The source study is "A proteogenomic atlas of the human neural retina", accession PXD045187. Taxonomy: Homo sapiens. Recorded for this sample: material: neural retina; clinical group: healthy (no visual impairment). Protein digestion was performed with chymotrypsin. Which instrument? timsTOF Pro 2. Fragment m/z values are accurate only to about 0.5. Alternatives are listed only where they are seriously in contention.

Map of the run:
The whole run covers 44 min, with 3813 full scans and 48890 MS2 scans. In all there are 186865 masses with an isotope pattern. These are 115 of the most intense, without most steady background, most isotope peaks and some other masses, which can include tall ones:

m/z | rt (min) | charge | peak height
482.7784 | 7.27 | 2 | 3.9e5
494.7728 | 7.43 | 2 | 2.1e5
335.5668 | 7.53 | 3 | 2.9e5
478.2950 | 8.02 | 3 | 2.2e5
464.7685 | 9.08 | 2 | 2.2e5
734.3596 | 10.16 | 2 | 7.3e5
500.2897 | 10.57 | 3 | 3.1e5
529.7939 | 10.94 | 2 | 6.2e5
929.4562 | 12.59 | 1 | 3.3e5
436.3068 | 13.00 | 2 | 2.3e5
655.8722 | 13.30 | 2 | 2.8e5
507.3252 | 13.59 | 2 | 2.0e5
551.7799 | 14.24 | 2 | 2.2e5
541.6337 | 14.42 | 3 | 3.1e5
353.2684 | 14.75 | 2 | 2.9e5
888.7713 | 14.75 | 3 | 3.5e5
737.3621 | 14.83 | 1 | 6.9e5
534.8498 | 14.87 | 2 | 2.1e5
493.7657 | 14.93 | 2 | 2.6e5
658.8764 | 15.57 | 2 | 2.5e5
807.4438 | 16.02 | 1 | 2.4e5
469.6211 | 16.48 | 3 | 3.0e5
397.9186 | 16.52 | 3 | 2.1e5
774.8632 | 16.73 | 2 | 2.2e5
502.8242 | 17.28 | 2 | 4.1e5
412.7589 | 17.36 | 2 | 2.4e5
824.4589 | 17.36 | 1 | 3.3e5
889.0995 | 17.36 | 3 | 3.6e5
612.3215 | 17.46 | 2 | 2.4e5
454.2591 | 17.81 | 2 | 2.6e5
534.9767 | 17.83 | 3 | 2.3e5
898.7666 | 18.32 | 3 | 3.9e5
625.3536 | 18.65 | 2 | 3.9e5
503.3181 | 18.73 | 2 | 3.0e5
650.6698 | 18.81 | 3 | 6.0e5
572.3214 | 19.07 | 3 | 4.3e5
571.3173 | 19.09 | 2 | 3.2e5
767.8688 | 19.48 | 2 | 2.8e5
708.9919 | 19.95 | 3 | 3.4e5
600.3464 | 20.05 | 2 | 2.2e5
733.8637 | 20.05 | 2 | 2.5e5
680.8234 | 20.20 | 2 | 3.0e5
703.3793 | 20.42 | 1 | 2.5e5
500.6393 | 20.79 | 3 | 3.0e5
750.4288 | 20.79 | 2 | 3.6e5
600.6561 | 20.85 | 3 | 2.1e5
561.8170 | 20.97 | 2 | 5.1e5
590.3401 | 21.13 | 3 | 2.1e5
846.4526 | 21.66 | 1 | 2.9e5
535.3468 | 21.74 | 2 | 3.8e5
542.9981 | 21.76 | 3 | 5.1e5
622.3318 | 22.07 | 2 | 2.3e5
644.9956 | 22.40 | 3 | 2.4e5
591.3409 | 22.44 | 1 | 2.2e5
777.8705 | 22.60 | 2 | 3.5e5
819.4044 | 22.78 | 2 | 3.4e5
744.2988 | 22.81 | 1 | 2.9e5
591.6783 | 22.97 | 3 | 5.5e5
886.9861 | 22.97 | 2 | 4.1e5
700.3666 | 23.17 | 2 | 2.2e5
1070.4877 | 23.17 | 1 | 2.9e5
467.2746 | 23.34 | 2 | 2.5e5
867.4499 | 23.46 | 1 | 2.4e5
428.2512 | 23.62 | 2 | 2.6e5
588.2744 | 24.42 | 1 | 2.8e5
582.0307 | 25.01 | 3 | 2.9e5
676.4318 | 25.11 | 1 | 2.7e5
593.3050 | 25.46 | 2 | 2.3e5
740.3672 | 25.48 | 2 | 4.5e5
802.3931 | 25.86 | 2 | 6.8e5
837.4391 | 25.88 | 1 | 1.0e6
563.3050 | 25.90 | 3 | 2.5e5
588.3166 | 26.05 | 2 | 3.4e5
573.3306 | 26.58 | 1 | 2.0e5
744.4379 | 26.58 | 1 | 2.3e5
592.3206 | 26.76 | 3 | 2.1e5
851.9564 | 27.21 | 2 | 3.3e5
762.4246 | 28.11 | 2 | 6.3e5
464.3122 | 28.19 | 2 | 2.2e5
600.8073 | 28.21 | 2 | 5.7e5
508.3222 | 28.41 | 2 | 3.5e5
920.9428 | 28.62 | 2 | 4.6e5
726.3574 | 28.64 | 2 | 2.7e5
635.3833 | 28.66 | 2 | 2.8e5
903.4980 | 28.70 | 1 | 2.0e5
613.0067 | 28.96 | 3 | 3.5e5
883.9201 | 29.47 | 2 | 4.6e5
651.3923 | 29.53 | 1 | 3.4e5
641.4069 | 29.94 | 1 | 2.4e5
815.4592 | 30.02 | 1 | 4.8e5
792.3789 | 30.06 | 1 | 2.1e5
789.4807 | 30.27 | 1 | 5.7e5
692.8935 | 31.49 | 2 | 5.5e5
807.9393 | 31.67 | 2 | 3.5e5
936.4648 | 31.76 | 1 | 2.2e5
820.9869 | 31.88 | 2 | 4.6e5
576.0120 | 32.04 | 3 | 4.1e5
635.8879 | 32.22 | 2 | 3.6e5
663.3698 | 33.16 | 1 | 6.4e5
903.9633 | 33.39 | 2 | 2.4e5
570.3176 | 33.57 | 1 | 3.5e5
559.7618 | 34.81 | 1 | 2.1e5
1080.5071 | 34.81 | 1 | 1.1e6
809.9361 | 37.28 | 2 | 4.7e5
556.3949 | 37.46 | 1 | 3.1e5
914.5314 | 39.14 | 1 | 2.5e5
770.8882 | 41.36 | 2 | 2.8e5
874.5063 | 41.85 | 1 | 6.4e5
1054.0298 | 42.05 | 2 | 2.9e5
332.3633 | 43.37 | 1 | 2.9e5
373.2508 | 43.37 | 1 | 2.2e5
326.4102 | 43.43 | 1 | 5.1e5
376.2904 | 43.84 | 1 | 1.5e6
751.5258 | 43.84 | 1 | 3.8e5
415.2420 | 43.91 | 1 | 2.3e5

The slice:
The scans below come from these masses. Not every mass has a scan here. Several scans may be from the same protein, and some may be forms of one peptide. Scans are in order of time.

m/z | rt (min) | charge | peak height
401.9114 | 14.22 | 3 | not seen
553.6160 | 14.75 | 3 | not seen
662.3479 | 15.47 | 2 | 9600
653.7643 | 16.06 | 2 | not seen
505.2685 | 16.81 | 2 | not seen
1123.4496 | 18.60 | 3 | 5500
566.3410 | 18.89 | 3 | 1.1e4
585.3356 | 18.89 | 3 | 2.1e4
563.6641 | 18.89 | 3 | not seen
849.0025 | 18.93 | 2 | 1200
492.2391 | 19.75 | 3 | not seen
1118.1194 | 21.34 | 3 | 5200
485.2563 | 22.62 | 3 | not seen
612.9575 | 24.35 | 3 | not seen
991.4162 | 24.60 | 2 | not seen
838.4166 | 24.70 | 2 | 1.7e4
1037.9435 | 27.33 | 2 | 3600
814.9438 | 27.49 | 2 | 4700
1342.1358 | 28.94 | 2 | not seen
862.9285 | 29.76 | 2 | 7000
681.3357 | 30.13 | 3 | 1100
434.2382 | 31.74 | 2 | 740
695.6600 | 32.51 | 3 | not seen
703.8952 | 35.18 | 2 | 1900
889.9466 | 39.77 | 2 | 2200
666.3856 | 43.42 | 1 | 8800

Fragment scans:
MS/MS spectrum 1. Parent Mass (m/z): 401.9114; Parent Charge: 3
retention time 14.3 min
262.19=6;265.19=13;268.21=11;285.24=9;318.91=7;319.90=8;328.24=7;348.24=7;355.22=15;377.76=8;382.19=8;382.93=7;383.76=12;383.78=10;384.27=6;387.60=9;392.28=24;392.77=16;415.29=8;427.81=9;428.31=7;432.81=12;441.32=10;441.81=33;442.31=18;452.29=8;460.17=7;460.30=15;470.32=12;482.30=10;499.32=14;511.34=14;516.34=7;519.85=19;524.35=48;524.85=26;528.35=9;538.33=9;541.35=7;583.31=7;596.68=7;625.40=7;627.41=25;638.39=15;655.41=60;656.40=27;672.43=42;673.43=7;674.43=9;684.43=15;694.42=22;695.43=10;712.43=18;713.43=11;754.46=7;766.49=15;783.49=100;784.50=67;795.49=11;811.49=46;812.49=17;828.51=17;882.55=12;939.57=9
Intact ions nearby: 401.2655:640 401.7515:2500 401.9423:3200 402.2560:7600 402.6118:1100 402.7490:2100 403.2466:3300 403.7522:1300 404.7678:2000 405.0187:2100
Best candidate: GVKRPSSVKVF, 0.99
Fragment assignments:
y2 265.19
b3-NH3 268.21
b3 285.24
y7++ 382.19
b4 441.32
y8++ 460.30
b9++ 470.32
b10++ 519.85
y9++ 524.35
b5 538.33
b6 625.40
b7 712.43
b7 isotope 713.43
b8 811.49
b8 isotope 812.49
b9 939.57

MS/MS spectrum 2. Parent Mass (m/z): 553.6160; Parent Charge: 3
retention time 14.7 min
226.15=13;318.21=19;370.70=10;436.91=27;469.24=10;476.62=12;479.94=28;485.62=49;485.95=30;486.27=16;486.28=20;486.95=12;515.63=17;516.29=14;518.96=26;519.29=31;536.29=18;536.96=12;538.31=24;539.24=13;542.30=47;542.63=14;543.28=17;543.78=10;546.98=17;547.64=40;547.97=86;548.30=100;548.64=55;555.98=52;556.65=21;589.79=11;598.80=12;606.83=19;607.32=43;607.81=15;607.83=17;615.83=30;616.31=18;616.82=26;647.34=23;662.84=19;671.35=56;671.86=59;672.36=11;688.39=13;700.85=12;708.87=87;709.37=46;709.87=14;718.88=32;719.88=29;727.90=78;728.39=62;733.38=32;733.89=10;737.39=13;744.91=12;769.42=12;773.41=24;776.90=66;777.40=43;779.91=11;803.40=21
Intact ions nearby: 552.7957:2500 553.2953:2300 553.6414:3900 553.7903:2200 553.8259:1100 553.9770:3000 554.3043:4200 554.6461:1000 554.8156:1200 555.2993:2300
Best candidate: NKGKHGFSDNQKLW, 0.99
Fragment assignments:
b2-NH3 226.15
y2 318.21
b9++ 486.28
y8++ 519.29
b11++ 607.32
y10++ 616.31
b12++ 671.35
y5 688.39
y12++ 708.87
b13++ 727.90
b7 769.42
y6 803.40

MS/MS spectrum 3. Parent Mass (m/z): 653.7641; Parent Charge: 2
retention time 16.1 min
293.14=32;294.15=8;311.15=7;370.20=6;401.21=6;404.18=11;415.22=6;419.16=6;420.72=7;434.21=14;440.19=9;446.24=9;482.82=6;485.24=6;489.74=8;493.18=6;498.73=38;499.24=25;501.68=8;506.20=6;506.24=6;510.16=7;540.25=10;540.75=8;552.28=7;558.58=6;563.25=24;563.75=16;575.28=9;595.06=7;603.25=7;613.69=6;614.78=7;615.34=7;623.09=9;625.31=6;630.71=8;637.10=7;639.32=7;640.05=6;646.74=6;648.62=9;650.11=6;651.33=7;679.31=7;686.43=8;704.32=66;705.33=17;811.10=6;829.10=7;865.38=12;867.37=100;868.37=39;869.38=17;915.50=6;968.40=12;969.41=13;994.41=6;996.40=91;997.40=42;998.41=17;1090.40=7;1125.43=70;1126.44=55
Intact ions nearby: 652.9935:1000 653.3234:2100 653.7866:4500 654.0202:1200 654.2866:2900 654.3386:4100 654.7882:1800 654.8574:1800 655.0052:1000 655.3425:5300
Best candidate: GMTREEYEEY, 0.99
Fragment assignments:
y2 311.15
b7++ 434.21
y3 440.19
b4 446.24
b8++ 498.73
b9++ 563.25
b5 575.28
y4 603.25
y9++ 625.31
b6 704.32
b6 isotope 705.33
b7 867.37
b7 isotope 868.37
a8 968.40
b8 996.40
b8 isotope 997.40
b9 1125.43
b9 isotope 1126.44

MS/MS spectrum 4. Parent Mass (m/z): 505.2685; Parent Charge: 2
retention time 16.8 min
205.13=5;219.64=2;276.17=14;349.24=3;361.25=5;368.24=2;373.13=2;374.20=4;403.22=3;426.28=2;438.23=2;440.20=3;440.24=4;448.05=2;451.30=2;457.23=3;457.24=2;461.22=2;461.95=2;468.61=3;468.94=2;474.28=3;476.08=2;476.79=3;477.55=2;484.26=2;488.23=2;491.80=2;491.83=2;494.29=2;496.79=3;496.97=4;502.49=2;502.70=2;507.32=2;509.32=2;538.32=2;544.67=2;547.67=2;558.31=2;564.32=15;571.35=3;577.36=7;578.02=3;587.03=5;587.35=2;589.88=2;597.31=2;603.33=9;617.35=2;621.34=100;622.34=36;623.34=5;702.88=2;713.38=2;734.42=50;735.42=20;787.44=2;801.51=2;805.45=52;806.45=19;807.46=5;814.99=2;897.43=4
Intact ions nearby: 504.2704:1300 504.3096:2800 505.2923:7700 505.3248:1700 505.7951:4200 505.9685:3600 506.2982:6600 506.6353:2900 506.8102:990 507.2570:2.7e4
Best candidate: GFAIGSQTTK, 0.99
Fragment assignments:
b2 205.13
b3 276.17
y3 349.24
a4 361.25
y8++ 403.22
y9++ 476.79
y5 564.32
y6-H2O 603.33
y6 621.34
y6 isotope 622.34
y7 734.42
y7 isotope 735.42
y8-H2O 787.44
y8 805.45
y8 isotope 806.45

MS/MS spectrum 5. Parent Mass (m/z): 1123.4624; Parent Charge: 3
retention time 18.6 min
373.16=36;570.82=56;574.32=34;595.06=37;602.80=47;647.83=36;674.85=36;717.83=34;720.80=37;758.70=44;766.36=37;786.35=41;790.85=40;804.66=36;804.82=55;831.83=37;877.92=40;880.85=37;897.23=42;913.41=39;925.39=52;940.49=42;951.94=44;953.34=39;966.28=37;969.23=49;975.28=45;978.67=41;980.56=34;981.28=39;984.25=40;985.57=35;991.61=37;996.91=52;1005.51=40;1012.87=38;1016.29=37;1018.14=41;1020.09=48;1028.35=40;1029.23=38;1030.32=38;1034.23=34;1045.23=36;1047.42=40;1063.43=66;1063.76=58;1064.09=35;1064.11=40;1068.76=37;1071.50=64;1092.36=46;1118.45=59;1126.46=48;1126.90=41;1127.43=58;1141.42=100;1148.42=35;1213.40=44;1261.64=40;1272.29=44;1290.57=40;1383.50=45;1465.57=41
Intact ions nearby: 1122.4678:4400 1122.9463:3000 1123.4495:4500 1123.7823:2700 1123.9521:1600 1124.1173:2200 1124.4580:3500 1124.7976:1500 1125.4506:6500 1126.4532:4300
Best candidate: GFGGGSEENKEEGGASDPAAAQGM(+15.99)TREEYEEY, 0.60
Fragment assignments:
b17++ 804.82
b11 1092.36
y8 1118.45
b28++ 1383.50

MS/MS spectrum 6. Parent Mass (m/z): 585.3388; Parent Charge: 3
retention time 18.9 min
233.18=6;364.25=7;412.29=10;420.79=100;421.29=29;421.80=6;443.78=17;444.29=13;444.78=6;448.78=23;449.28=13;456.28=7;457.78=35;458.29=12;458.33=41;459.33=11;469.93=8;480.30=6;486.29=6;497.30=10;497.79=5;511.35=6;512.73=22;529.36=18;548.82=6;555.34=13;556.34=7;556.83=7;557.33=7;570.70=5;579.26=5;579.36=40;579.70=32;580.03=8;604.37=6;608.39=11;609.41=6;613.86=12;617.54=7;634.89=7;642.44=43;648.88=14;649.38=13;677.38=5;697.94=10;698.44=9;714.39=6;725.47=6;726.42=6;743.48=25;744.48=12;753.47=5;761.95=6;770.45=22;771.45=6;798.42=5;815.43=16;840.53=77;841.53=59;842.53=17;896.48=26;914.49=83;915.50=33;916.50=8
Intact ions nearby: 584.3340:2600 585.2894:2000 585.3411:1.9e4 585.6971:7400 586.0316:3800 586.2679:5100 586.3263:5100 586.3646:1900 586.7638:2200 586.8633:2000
Best candidate: GSSKPKETVPTLAPKTL, 0.99
Fragment assignments:
y2 233.18
y8++ 420.79
b9-H2O++ 448.78
b9++ 457.78
y4 458.33
y4 isotope 459.33
b10-H2O++ 497.30
y5-H2O 511.35
y5 529.36
b11++ 556.83
parent-H2O+++ 579.36
b12-H2O++ 604.37
y6 642.44
b13++ 648.88
b7 714.39
y7-H2O 725.47
y7-NH3 726.42
y7 743.48
y7 isotope 744.48
b8-NH3 798.42
b8 815.43
y8 840.53
b9-H2O 896.48
b9 914.49
b9 isotope 915.50

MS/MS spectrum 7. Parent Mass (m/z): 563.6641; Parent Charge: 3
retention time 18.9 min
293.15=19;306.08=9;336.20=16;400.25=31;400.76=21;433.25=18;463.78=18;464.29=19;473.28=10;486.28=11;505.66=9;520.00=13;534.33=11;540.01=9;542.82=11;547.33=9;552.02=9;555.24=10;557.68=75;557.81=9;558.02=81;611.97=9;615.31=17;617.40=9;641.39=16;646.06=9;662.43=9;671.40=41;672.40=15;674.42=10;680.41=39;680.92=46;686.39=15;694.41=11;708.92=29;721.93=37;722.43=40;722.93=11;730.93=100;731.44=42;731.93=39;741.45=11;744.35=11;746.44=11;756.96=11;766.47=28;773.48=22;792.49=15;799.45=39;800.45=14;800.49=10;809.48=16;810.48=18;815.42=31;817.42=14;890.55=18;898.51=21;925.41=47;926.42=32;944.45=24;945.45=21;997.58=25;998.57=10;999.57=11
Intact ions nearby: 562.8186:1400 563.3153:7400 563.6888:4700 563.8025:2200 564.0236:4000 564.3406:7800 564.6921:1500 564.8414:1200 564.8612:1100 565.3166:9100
Best candidate: ASASRVVQVVKPHTPL, 0.98
Fragment assignments:
b7++ 336.20
b8++ 400.25
b5 473.28
parent-H2O+++ 558.02
b12++ 611.97
b7 671.40
b7 isotope 672.40
y6-H2O 674.42
b13++ 680.41
b14++ or y13++ 730.93
y7-H2O 773.48
b8 799.45
b8 isotope 800.45
y15++ 809.48
y8 890.55
b9 898.51
b10 997.58
b10 isotope 998.57

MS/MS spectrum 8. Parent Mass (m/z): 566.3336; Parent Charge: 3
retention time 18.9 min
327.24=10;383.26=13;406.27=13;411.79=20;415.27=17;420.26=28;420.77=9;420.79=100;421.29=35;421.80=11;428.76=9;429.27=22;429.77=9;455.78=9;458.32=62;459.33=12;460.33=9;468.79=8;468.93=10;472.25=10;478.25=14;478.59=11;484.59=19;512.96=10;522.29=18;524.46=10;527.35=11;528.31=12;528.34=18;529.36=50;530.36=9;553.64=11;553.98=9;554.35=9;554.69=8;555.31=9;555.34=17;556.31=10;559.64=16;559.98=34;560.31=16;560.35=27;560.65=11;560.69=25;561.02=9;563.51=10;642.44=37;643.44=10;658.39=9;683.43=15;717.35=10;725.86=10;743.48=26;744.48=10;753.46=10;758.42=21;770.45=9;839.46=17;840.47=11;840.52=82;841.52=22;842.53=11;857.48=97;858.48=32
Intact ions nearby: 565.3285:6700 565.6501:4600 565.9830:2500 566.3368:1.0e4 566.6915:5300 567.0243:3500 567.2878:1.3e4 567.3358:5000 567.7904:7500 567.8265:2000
Against scan 6, the neutral mass is about 57.02 Da lighter. The two peak together, so the shorter may have broken off the longer in the ion source. Shared peaks include that scan's y4, y5, y6, y7, y8 and y8++. Moved by the same mass, divided by the ion's charge: that scan's b8 to 758.42 (b7 here), b9 to 857.48 (b8 here), b9++ to 429.27 (b8++ here).
Best candidate: SSKPKETVPTLAPKTL, 0.90
Fragment assignments:
y8++ 420.79
b8++ 429.27
y4 458.32
y4 isotope 459.33
b5 or b10++ 528.31
y5 529.36
y5 isotope 530.36
y6 642.44
y6 isotope 643.44
y7 743.48
y7 isotope 744.48
b7 758.42
y8 840.52
y8 isotope 841.52
b8 857.48
b8 isotope 858.48

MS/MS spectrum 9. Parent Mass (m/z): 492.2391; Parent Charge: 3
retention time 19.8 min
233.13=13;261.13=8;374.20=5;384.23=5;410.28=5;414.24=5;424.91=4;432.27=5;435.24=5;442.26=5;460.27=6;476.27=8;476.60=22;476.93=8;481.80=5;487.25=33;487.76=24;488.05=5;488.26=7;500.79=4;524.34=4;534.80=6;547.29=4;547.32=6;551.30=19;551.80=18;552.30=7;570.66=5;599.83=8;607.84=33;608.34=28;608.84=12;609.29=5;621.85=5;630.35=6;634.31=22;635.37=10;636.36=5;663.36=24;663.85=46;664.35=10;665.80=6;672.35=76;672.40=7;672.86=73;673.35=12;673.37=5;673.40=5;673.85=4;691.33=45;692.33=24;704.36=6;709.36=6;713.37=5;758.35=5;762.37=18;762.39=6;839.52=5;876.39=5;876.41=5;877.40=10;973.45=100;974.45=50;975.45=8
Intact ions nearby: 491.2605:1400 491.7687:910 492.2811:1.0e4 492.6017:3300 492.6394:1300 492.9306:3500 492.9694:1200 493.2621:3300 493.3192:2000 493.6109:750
Best candidate: MELKPNAGSDRAW, 0.99
Fragment assignments:
a2 233.13
b2 261.13
b3 374.20
y3-H2O 414.24
y3 432.27
y9++ 487.25
y4 547.32
y10++ 551.30
y11++ 607.84
y5 634.31
y5 isotope 635.37
y12-H2O++ 663.36
y12++ 672.35
y6 691.33
y6 isotope 692.33
b6 713.37
y7 762.37
y8 876.41
y9 973.45
y9 isotope 974.45

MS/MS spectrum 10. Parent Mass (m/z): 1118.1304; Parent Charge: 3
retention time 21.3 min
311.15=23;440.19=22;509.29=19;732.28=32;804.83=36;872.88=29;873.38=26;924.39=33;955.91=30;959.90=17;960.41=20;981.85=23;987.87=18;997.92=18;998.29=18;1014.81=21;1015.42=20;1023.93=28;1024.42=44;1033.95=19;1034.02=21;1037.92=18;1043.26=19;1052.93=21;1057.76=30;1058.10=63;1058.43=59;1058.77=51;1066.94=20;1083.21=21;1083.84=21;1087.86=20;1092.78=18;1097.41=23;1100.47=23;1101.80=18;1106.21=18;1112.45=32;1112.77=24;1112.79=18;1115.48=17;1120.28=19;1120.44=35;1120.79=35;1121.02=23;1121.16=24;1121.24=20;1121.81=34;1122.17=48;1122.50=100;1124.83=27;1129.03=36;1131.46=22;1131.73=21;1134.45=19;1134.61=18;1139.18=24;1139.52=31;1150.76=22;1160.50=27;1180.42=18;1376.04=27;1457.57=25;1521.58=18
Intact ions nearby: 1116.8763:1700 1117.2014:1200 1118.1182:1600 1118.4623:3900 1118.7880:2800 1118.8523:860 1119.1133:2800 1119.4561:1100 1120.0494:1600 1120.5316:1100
Compared with scan 3, the neutral mass is about 2045.86 Da heavier. Shared peaks include that scan's y2 and y3. Shifted by that mass, divided by the ion's charge: that scan's b7++ to 1457.57 (b29++ here), b8++ to 1521.58 (b30++ here).
Best candidate: GFGGGSEENKEEGGASDPAAAQGMTREEYEEY, 0.90
Fragment assignments:
y2 311.15
y3 440.19
y7++ 509.29
y5 732.28
b17++ 804.83
y15++ 872.88
b20++ 924.39
b21++ 959.90
b22++ 1024.42
y19++ 1037.92
b23++ 1052.93
b31+++ 1058.10
y20++ 1066.94
y8-H2O 1100.47
parent-H2O+++ 1112.45
y21++ 1131.46
b28++ 1376.04
b29++ 1457.57
b30++ 1521.58

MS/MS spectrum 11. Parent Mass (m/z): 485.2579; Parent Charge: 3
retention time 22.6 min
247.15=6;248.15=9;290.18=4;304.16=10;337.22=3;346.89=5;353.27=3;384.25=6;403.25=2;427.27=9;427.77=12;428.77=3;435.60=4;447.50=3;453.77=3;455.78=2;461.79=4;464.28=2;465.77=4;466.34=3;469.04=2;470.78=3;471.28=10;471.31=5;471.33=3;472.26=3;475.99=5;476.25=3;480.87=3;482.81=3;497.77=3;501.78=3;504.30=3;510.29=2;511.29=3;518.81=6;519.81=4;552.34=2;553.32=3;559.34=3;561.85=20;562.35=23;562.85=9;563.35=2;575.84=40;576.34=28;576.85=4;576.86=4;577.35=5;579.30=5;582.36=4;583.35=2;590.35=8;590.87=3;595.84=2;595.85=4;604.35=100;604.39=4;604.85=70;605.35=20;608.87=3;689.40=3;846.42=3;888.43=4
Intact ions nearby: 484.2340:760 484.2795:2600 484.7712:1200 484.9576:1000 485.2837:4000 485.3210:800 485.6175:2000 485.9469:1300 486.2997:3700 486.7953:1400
Best candidate: VFSGKSERSSSGLL, 0.98
Fragment assignments:
y5 475.99
b11++ 576.34
y12++ 604.35
b12++ 604.85

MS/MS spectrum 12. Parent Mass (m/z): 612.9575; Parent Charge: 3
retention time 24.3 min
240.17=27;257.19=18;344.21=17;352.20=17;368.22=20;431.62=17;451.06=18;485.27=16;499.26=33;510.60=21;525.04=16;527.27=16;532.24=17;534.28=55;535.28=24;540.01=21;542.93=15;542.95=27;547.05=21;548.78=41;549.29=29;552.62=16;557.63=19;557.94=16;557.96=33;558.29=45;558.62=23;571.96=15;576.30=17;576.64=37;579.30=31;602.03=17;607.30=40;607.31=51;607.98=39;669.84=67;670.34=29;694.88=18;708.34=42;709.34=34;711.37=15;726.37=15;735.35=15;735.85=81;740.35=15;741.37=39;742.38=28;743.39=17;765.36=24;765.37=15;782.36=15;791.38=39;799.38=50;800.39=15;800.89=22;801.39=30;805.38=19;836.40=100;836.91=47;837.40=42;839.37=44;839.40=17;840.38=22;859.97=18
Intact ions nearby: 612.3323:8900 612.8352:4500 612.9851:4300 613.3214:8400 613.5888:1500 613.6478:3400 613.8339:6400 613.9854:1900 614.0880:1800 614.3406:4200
Best candidate: (-17.03)-QKQMIEEKMERDAAF, 0.99
Fragment assignments:
b2 240.17
b3 368.22
b4 499.26
b13+++ 534.28
y9++ 548.78
b14+++ 558.29
y5 579.30
parent-H2O+++ 607.31
y11++ 669.84
y6 708.34
y12++ 735.35
b6 741.37
b12++ 765.36
y13++ 799.38
b13++ 800.89
b14++ 836.40
y7 839.37

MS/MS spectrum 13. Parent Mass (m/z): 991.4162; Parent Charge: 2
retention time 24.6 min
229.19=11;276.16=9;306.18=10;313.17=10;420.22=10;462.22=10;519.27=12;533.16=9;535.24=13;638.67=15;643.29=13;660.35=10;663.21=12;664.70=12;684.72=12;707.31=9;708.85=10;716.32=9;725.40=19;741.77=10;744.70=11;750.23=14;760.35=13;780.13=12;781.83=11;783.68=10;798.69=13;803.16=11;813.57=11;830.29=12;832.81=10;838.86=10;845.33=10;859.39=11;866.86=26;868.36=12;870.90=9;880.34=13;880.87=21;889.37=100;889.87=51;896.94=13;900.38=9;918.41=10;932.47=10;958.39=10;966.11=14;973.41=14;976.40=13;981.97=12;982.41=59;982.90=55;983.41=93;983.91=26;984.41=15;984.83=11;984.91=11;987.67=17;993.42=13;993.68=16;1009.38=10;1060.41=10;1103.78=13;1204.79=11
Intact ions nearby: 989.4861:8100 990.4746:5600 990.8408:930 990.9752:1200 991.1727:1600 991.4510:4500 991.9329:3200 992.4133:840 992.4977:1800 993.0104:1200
Best candidate: SESESRSPLEDETDNTW, 0.70
Fragment assignments:
a3 276.16
y2 306.18
y3 420.22
y4 535.24
y7 880.34
b16++ 889.37
b9 973.41
parent-H2O++ 982.41
y8 1009.38

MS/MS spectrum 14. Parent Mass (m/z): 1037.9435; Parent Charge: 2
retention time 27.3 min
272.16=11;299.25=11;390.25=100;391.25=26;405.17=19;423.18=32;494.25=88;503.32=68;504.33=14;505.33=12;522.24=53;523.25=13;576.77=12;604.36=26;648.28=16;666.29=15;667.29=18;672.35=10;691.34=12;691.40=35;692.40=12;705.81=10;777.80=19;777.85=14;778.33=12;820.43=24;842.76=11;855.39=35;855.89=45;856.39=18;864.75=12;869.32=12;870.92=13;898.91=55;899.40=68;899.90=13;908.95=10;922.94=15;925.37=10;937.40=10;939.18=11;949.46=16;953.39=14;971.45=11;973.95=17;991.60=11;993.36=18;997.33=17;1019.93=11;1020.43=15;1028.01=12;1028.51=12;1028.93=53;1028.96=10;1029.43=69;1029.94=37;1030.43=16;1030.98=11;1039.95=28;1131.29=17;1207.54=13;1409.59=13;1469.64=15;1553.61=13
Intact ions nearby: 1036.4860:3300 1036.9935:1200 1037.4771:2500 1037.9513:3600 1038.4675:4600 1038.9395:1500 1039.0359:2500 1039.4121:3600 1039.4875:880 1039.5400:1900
Best candidate: DYSGVGSSDGNSEESTLGKW, 0.99
Fragment assignments:
y3 390.25
y3 isotope 391.25
b4-H2O 405.17
b4 423.18
a5 494.25
y4 503.32
b5 522.24
b5 isotope 523.25
y5 604.36
b7-H2O 648.28
b7 666.29
y6 691.40
y6 isotope 692.40
y7 820.43
y17++ 855.39
y18++ 898.91
b10 925.37
y8 949.46
parent-H2O++ 1029.43
y11 1207.54
y13 1409.59
y15 1553.61

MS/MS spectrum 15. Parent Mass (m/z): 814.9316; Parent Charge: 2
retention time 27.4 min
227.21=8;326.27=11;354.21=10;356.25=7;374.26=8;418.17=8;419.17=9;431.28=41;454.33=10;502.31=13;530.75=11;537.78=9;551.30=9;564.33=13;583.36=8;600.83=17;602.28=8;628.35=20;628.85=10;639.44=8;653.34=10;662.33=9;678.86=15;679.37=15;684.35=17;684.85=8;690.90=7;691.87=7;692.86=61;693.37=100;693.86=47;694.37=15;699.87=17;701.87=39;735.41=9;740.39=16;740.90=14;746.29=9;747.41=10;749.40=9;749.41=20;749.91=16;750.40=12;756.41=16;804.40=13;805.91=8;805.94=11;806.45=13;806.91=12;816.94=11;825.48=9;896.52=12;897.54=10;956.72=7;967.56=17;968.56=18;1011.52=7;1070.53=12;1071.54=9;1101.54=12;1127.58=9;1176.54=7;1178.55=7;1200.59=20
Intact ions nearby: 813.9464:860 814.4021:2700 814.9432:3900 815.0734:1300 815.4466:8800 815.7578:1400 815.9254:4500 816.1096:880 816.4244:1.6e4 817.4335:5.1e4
Best candidate: LLVQGKGEAAC(+57.02)QELL, 0.99
Fragment assignments:
b3 326.27
y3-H2O 356.25
y3 374.26
b4 454.33
y4 502.31
b6 639.44
y5 662.33
b7-NH3 679.37
b13++ or y13-H2O++ 692.86
y13++ 701.87
y7 804.40
parent-H2O++ 805.94
b8 825.48
b9 896.52
b10 967.56
y10-NH3 1101.54
b11 1127.58

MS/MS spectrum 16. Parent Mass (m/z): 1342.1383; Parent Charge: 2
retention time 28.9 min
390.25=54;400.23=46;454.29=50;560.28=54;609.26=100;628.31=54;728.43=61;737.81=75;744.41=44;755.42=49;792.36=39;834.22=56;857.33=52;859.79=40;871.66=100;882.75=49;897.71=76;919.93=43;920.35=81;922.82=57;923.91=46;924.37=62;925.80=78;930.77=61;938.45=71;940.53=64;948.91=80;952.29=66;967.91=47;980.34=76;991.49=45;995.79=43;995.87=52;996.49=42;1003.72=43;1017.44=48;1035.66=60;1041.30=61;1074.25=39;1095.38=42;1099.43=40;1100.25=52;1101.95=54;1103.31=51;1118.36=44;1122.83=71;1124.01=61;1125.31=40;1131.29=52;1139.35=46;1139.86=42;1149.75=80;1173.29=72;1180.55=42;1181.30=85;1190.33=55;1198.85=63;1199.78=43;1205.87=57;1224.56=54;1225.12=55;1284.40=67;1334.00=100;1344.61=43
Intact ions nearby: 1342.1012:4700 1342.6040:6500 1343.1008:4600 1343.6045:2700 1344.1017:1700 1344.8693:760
Best candidate: no confident match

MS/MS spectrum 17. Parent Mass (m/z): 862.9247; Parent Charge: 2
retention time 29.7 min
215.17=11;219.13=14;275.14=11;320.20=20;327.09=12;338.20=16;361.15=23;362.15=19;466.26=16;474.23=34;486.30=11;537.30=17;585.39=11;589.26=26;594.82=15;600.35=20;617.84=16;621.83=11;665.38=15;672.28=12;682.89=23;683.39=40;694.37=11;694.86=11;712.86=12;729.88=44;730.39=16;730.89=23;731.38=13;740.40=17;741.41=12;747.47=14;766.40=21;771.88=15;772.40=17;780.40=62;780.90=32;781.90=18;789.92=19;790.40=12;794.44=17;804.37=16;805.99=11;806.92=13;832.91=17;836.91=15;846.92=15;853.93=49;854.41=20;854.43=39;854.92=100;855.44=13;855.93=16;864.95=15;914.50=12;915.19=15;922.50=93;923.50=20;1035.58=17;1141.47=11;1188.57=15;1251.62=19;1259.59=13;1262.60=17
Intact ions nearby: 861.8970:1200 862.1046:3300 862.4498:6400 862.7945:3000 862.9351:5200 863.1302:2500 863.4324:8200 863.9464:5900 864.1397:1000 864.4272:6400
Best candidate: NMDLDTIKEKAQATF, 0.99
Fragment assignments:
y3-H2O 320.20
y3 338.20
b3 361.15
y4 466.26
b4 474.23
y5 537.30
b5 589.26
y6 665.38
b6-H2O 672.28
y12++ 682.89
b13++ 729.88
y13++ 740.40
b14++ 780.40
y7 794.44
y14++ 805.99
parent-H2O++ 853.93
b8-NH3 914.50
y8 922.50
y8 isotope 923.50
y9 1035.58
b10 1188.57
y11 1251.62
b11 1259.59

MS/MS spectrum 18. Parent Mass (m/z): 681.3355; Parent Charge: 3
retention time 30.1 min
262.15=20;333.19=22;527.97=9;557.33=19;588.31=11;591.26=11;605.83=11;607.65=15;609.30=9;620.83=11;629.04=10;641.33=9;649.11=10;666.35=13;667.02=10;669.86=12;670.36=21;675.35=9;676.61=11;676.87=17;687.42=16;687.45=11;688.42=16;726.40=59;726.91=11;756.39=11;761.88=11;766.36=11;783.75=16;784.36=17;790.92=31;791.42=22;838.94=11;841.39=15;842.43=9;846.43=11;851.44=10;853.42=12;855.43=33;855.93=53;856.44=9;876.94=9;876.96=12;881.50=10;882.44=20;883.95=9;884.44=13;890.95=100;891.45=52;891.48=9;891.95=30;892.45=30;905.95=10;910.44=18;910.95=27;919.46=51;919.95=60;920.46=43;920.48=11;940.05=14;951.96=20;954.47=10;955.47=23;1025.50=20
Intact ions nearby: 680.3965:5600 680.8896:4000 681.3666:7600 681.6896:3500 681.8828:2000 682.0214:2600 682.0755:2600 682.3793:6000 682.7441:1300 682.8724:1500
Best candidate: VVHDGFEGLAKGQIEEAGW, 0.99
Fragment assignments:
y2 262.15
y3 333.19
y5 591.26
b12++ 605.83
b13++ 669.86
b14++ 726.40
b7-H2O 766.36
b7 784.36
b15++ 790.92
b8 841.39
b8 isotope 842.43
b16++ 855.43
b17++ 890.95
b18++ 919.95
b9 954.47
b10 1025.50

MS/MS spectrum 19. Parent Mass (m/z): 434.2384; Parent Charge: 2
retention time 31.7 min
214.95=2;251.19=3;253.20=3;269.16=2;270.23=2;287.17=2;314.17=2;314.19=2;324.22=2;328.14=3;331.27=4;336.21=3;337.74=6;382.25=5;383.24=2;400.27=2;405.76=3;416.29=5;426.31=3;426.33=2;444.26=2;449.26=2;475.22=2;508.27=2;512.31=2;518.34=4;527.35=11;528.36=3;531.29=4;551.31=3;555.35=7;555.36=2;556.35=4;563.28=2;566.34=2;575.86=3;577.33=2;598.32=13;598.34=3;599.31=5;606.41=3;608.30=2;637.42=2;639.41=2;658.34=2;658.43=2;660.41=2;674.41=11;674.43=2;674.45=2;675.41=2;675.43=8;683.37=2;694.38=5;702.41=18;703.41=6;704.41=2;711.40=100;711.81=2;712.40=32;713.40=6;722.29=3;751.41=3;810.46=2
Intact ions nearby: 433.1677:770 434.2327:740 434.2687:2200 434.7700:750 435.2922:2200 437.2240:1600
Best candidate: GVLREFF, 0.98
Fragment assignments:
b4 426.31
a5 527.35
b5 555.35
y4 598.32
a6 674.41
y5-NH3 694.38
b6 702.41
b6 isotope 703.41
y5 711.40
y6 810.46

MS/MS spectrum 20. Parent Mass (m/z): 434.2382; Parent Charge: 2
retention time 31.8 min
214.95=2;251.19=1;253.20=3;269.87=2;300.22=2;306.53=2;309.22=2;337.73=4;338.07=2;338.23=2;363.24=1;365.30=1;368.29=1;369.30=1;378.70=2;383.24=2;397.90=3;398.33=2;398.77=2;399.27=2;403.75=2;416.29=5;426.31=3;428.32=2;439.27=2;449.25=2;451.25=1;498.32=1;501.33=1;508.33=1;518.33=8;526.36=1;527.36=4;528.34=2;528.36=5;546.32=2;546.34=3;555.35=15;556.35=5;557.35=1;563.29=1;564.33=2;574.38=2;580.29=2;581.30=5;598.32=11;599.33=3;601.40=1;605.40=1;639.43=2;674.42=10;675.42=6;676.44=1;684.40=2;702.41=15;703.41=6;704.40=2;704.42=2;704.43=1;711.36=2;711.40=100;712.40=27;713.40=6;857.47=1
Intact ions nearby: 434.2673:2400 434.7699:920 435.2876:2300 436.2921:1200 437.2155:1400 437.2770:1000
Same precursor as scan 19 and at about the same time. Recurring here: that scan's b4, b5, b6, y4 and y5.
Best candidate: GVLREFF, 0.98
Fragment assignments:
b3-NH3 253.20
b4 426.31
a5 527.36
b5 555.35
b5 isotope 556.35
y4-NH3 581.30
y4 598.32
y4 isotope 599.33
a6 674.42
b6-H2O 684.40
b6 702.41
b6 isotope 703.41
y5 711.40
y5 isotope 712.40

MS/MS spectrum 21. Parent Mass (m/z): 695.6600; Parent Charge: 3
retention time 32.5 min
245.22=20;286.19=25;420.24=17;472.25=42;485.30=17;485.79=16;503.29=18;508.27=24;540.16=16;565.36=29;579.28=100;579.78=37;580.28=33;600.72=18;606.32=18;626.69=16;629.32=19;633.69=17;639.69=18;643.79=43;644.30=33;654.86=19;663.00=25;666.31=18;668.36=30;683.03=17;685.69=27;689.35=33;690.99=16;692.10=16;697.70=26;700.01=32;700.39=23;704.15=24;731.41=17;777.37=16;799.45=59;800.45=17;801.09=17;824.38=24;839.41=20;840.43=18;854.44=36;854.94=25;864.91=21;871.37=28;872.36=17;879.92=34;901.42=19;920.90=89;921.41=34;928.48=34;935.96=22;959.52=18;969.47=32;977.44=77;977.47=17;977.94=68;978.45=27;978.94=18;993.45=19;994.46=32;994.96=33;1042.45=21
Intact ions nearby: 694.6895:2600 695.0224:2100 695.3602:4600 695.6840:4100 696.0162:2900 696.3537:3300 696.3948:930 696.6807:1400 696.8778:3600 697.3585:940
Best candidate: VWNTHADFADECPKPELL, 0.99
Fragment assignments:
y2 245.22
b2 286.19
b10++ 579.28
b11++ 643.79
y7 799.45
y7 isotope 800.45
b7 824.38
b16++ 920.90
y8 928.48
b17++ 977.44
y17++ 993.45
b9 1042.45

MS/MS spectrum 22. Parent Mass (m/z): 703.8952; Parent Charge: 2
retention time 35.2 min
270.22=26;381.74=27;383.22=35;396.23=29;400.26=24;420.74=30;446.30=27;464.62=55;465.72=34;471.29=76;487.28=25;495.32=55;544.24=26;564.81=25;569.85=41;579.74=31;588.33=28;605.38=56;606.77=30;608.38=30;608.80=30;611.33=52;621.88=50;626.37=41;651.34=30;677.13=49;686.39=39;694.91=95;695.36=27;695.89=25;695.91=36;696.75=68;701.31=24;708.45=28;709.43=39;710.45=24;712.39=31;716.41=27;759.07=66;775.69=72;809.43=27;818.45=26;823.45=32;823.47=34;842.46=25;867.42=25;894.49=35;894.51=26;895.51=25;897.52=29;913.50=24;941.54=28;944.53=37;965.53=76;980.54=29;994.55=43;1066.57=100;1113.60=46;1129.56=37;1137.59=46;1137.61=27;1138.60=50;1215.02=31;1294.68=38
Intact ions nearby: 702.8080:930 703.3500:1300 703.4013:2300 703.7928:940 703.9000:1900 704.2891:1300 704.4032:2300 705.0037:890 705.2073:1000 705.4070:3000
Best candidate: IGVATAADTLVTKF, 0.99
Fragment assignments:
b3 270.22
b6-H2O 495.32
parent-H2O++ 694.91
y6 708.45
y7 823.47
y8 894.49
b10 913.50
y9 965.53
b11-H2O 994.55
y10 1066.57
b12 1113.60
y11 1137.59

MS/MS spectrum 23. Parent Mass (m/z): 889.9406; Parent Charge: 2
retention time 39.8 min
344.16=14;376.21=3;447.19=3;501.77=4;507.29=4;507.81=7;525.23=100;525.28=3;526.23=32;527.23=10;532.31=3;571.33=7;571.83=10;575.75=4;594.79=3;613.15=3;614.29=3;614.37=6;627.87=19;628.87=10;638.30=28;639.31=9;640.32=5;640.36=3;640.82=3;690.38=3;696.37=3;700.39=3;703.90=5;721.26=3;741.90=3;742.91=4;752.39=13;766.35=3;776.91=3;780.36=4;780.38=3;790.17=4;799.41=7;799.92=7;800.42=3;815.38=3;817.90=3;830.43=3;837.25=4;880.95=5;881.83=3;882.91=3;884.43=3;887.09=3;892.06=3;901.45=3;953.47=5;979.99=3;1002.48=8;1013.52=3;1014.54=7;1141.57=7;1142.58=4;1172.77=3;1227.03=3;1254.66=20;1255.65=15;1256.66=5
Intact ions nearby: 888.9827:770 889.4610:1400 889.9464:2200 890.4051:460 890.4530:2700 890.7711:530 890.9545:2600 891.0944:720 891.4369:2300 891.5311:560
Best candidate: FLRDPAEALQLPMDY, 0.99
Fragment assignments:
y4 525.23
b4 532.31
b11++ 627.87
y5 638.30
y5 isotope 639.31
b6 700.39
y6 766.35
parent-H2O++ 880.95
b9 1013.52
b10 1141.57
b10 isotope 1142.58
b11 1254.66
b11 isotope 1255.65

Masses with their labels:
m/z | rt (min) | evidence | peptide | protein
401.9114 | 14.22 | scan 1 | GVKRPSSVKVF | HNRNPL
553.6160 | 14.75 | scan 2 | NKGKHGFSDNQKLW | PCNP
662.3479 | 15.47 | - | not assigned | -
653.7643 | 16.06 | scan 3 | GMTREEYEEY | CPLX4
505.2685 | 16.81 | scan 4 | GFAIGSQTTK | PCNP
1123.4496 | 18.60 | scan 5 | GFGGGSEENKEEGGASDPAAAQGM(+15.99)TREEYEEY (uncertain) | CPLX4, if the peptide is right
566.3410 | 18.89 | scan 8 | SSKPKETVPTLAPKTL | PCNP
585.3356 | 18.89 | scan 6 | GSSKPKETVPTLAPKTL | PCNP
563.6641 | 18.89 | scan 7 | ASASRVVQVVKPHTPL | KGD4
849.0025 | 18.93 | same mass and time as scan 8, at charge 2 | SSKPKETVPTLAPKTL | PCNP
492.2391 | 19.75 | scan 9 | MELKPNAGSDRAW | RANBP1
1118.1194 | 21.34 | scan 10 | GFGGGSEENKEEGGASDPAAAQGMTREEYEEY | CPLX4
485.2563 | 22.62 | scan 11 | VFSGKSERSSSGLL | HNRNPL
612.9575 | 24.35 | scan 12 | (-17.03)-QKQMIEEKMERDAAF | CPLX4
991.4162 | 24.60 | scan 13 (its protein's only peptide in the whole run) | SESESRSPLEDETDNTW (uncertain) | KIAA1671, if the peptide is right (rests on one peptide)
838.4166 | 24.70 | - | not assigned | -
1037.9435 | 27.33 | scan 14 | DYSGVGSSDGNSEESTLGKW | ABHD10
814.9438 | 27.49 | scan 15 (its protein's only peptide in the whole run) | LLVQGKGEAAC(+57.02)QELL | NOL3 (rests on one peptide)
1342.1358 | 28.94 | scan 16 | not assigned | -
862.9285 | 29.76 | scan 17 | NMDLDTIKEKAQATF | CPLX4
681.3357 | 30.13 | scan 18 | VVHDGFEGLAKGQIEEAGW | PFKM
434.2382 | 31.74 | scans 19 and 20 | GVLREFF | FARSA
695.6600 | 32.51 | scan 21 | VWNTHADFADECPKPELL | RANBP1
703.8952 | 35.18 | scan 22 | IGVATAADTLVTKF | ABHD10
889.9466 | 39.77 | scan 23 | FLRDPAEALQLPMDY | FARSA
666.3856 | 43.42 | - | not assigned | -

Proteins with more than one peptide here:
- Scans 1 and 11: 2 peptides of Heterogeneous nuclear ribonucleoprotein L (HNRNPL, P14866). These scans cover residues 525-547 of its 589 residues.
- Scans 2, 4, 6 and 8: 4 peptides of PEST proteolytic signal-containing nuclear protein (PCNP, Q8WW12). These scans cover residues 72-81, 91-107 and 149-162 of its 178 residues.
- Scans 3, 10, 12 and 17: 4 peptides of Complexin-4 (CPLX4, Q7Z7G2). These scans cover residues 17-63 and 132-146 of its 160 residues. Scan 5 may belong here too.
- Scans 9 and 21: 2 peptides of Ran-specific GTPase-activating protein (RANBP1, P43487). These scans cover residues 108-138 of its 201 residues.
- Scans 14 and 22: 2 peptides of Palmitoyl-protein thioesterase ABHD10, mitochondrial (ABHD10, Q9NUJ1). These scans cover residues 111-130 and 173-186 of its 306 residues.
- Scans 19, 20 and 23: 2 peptides of Phenylalanine--tRNA ligase alpha subunit (FARSA, Q9Y285). These scans cover residues 278-292 and 389-395 of its 508 residues.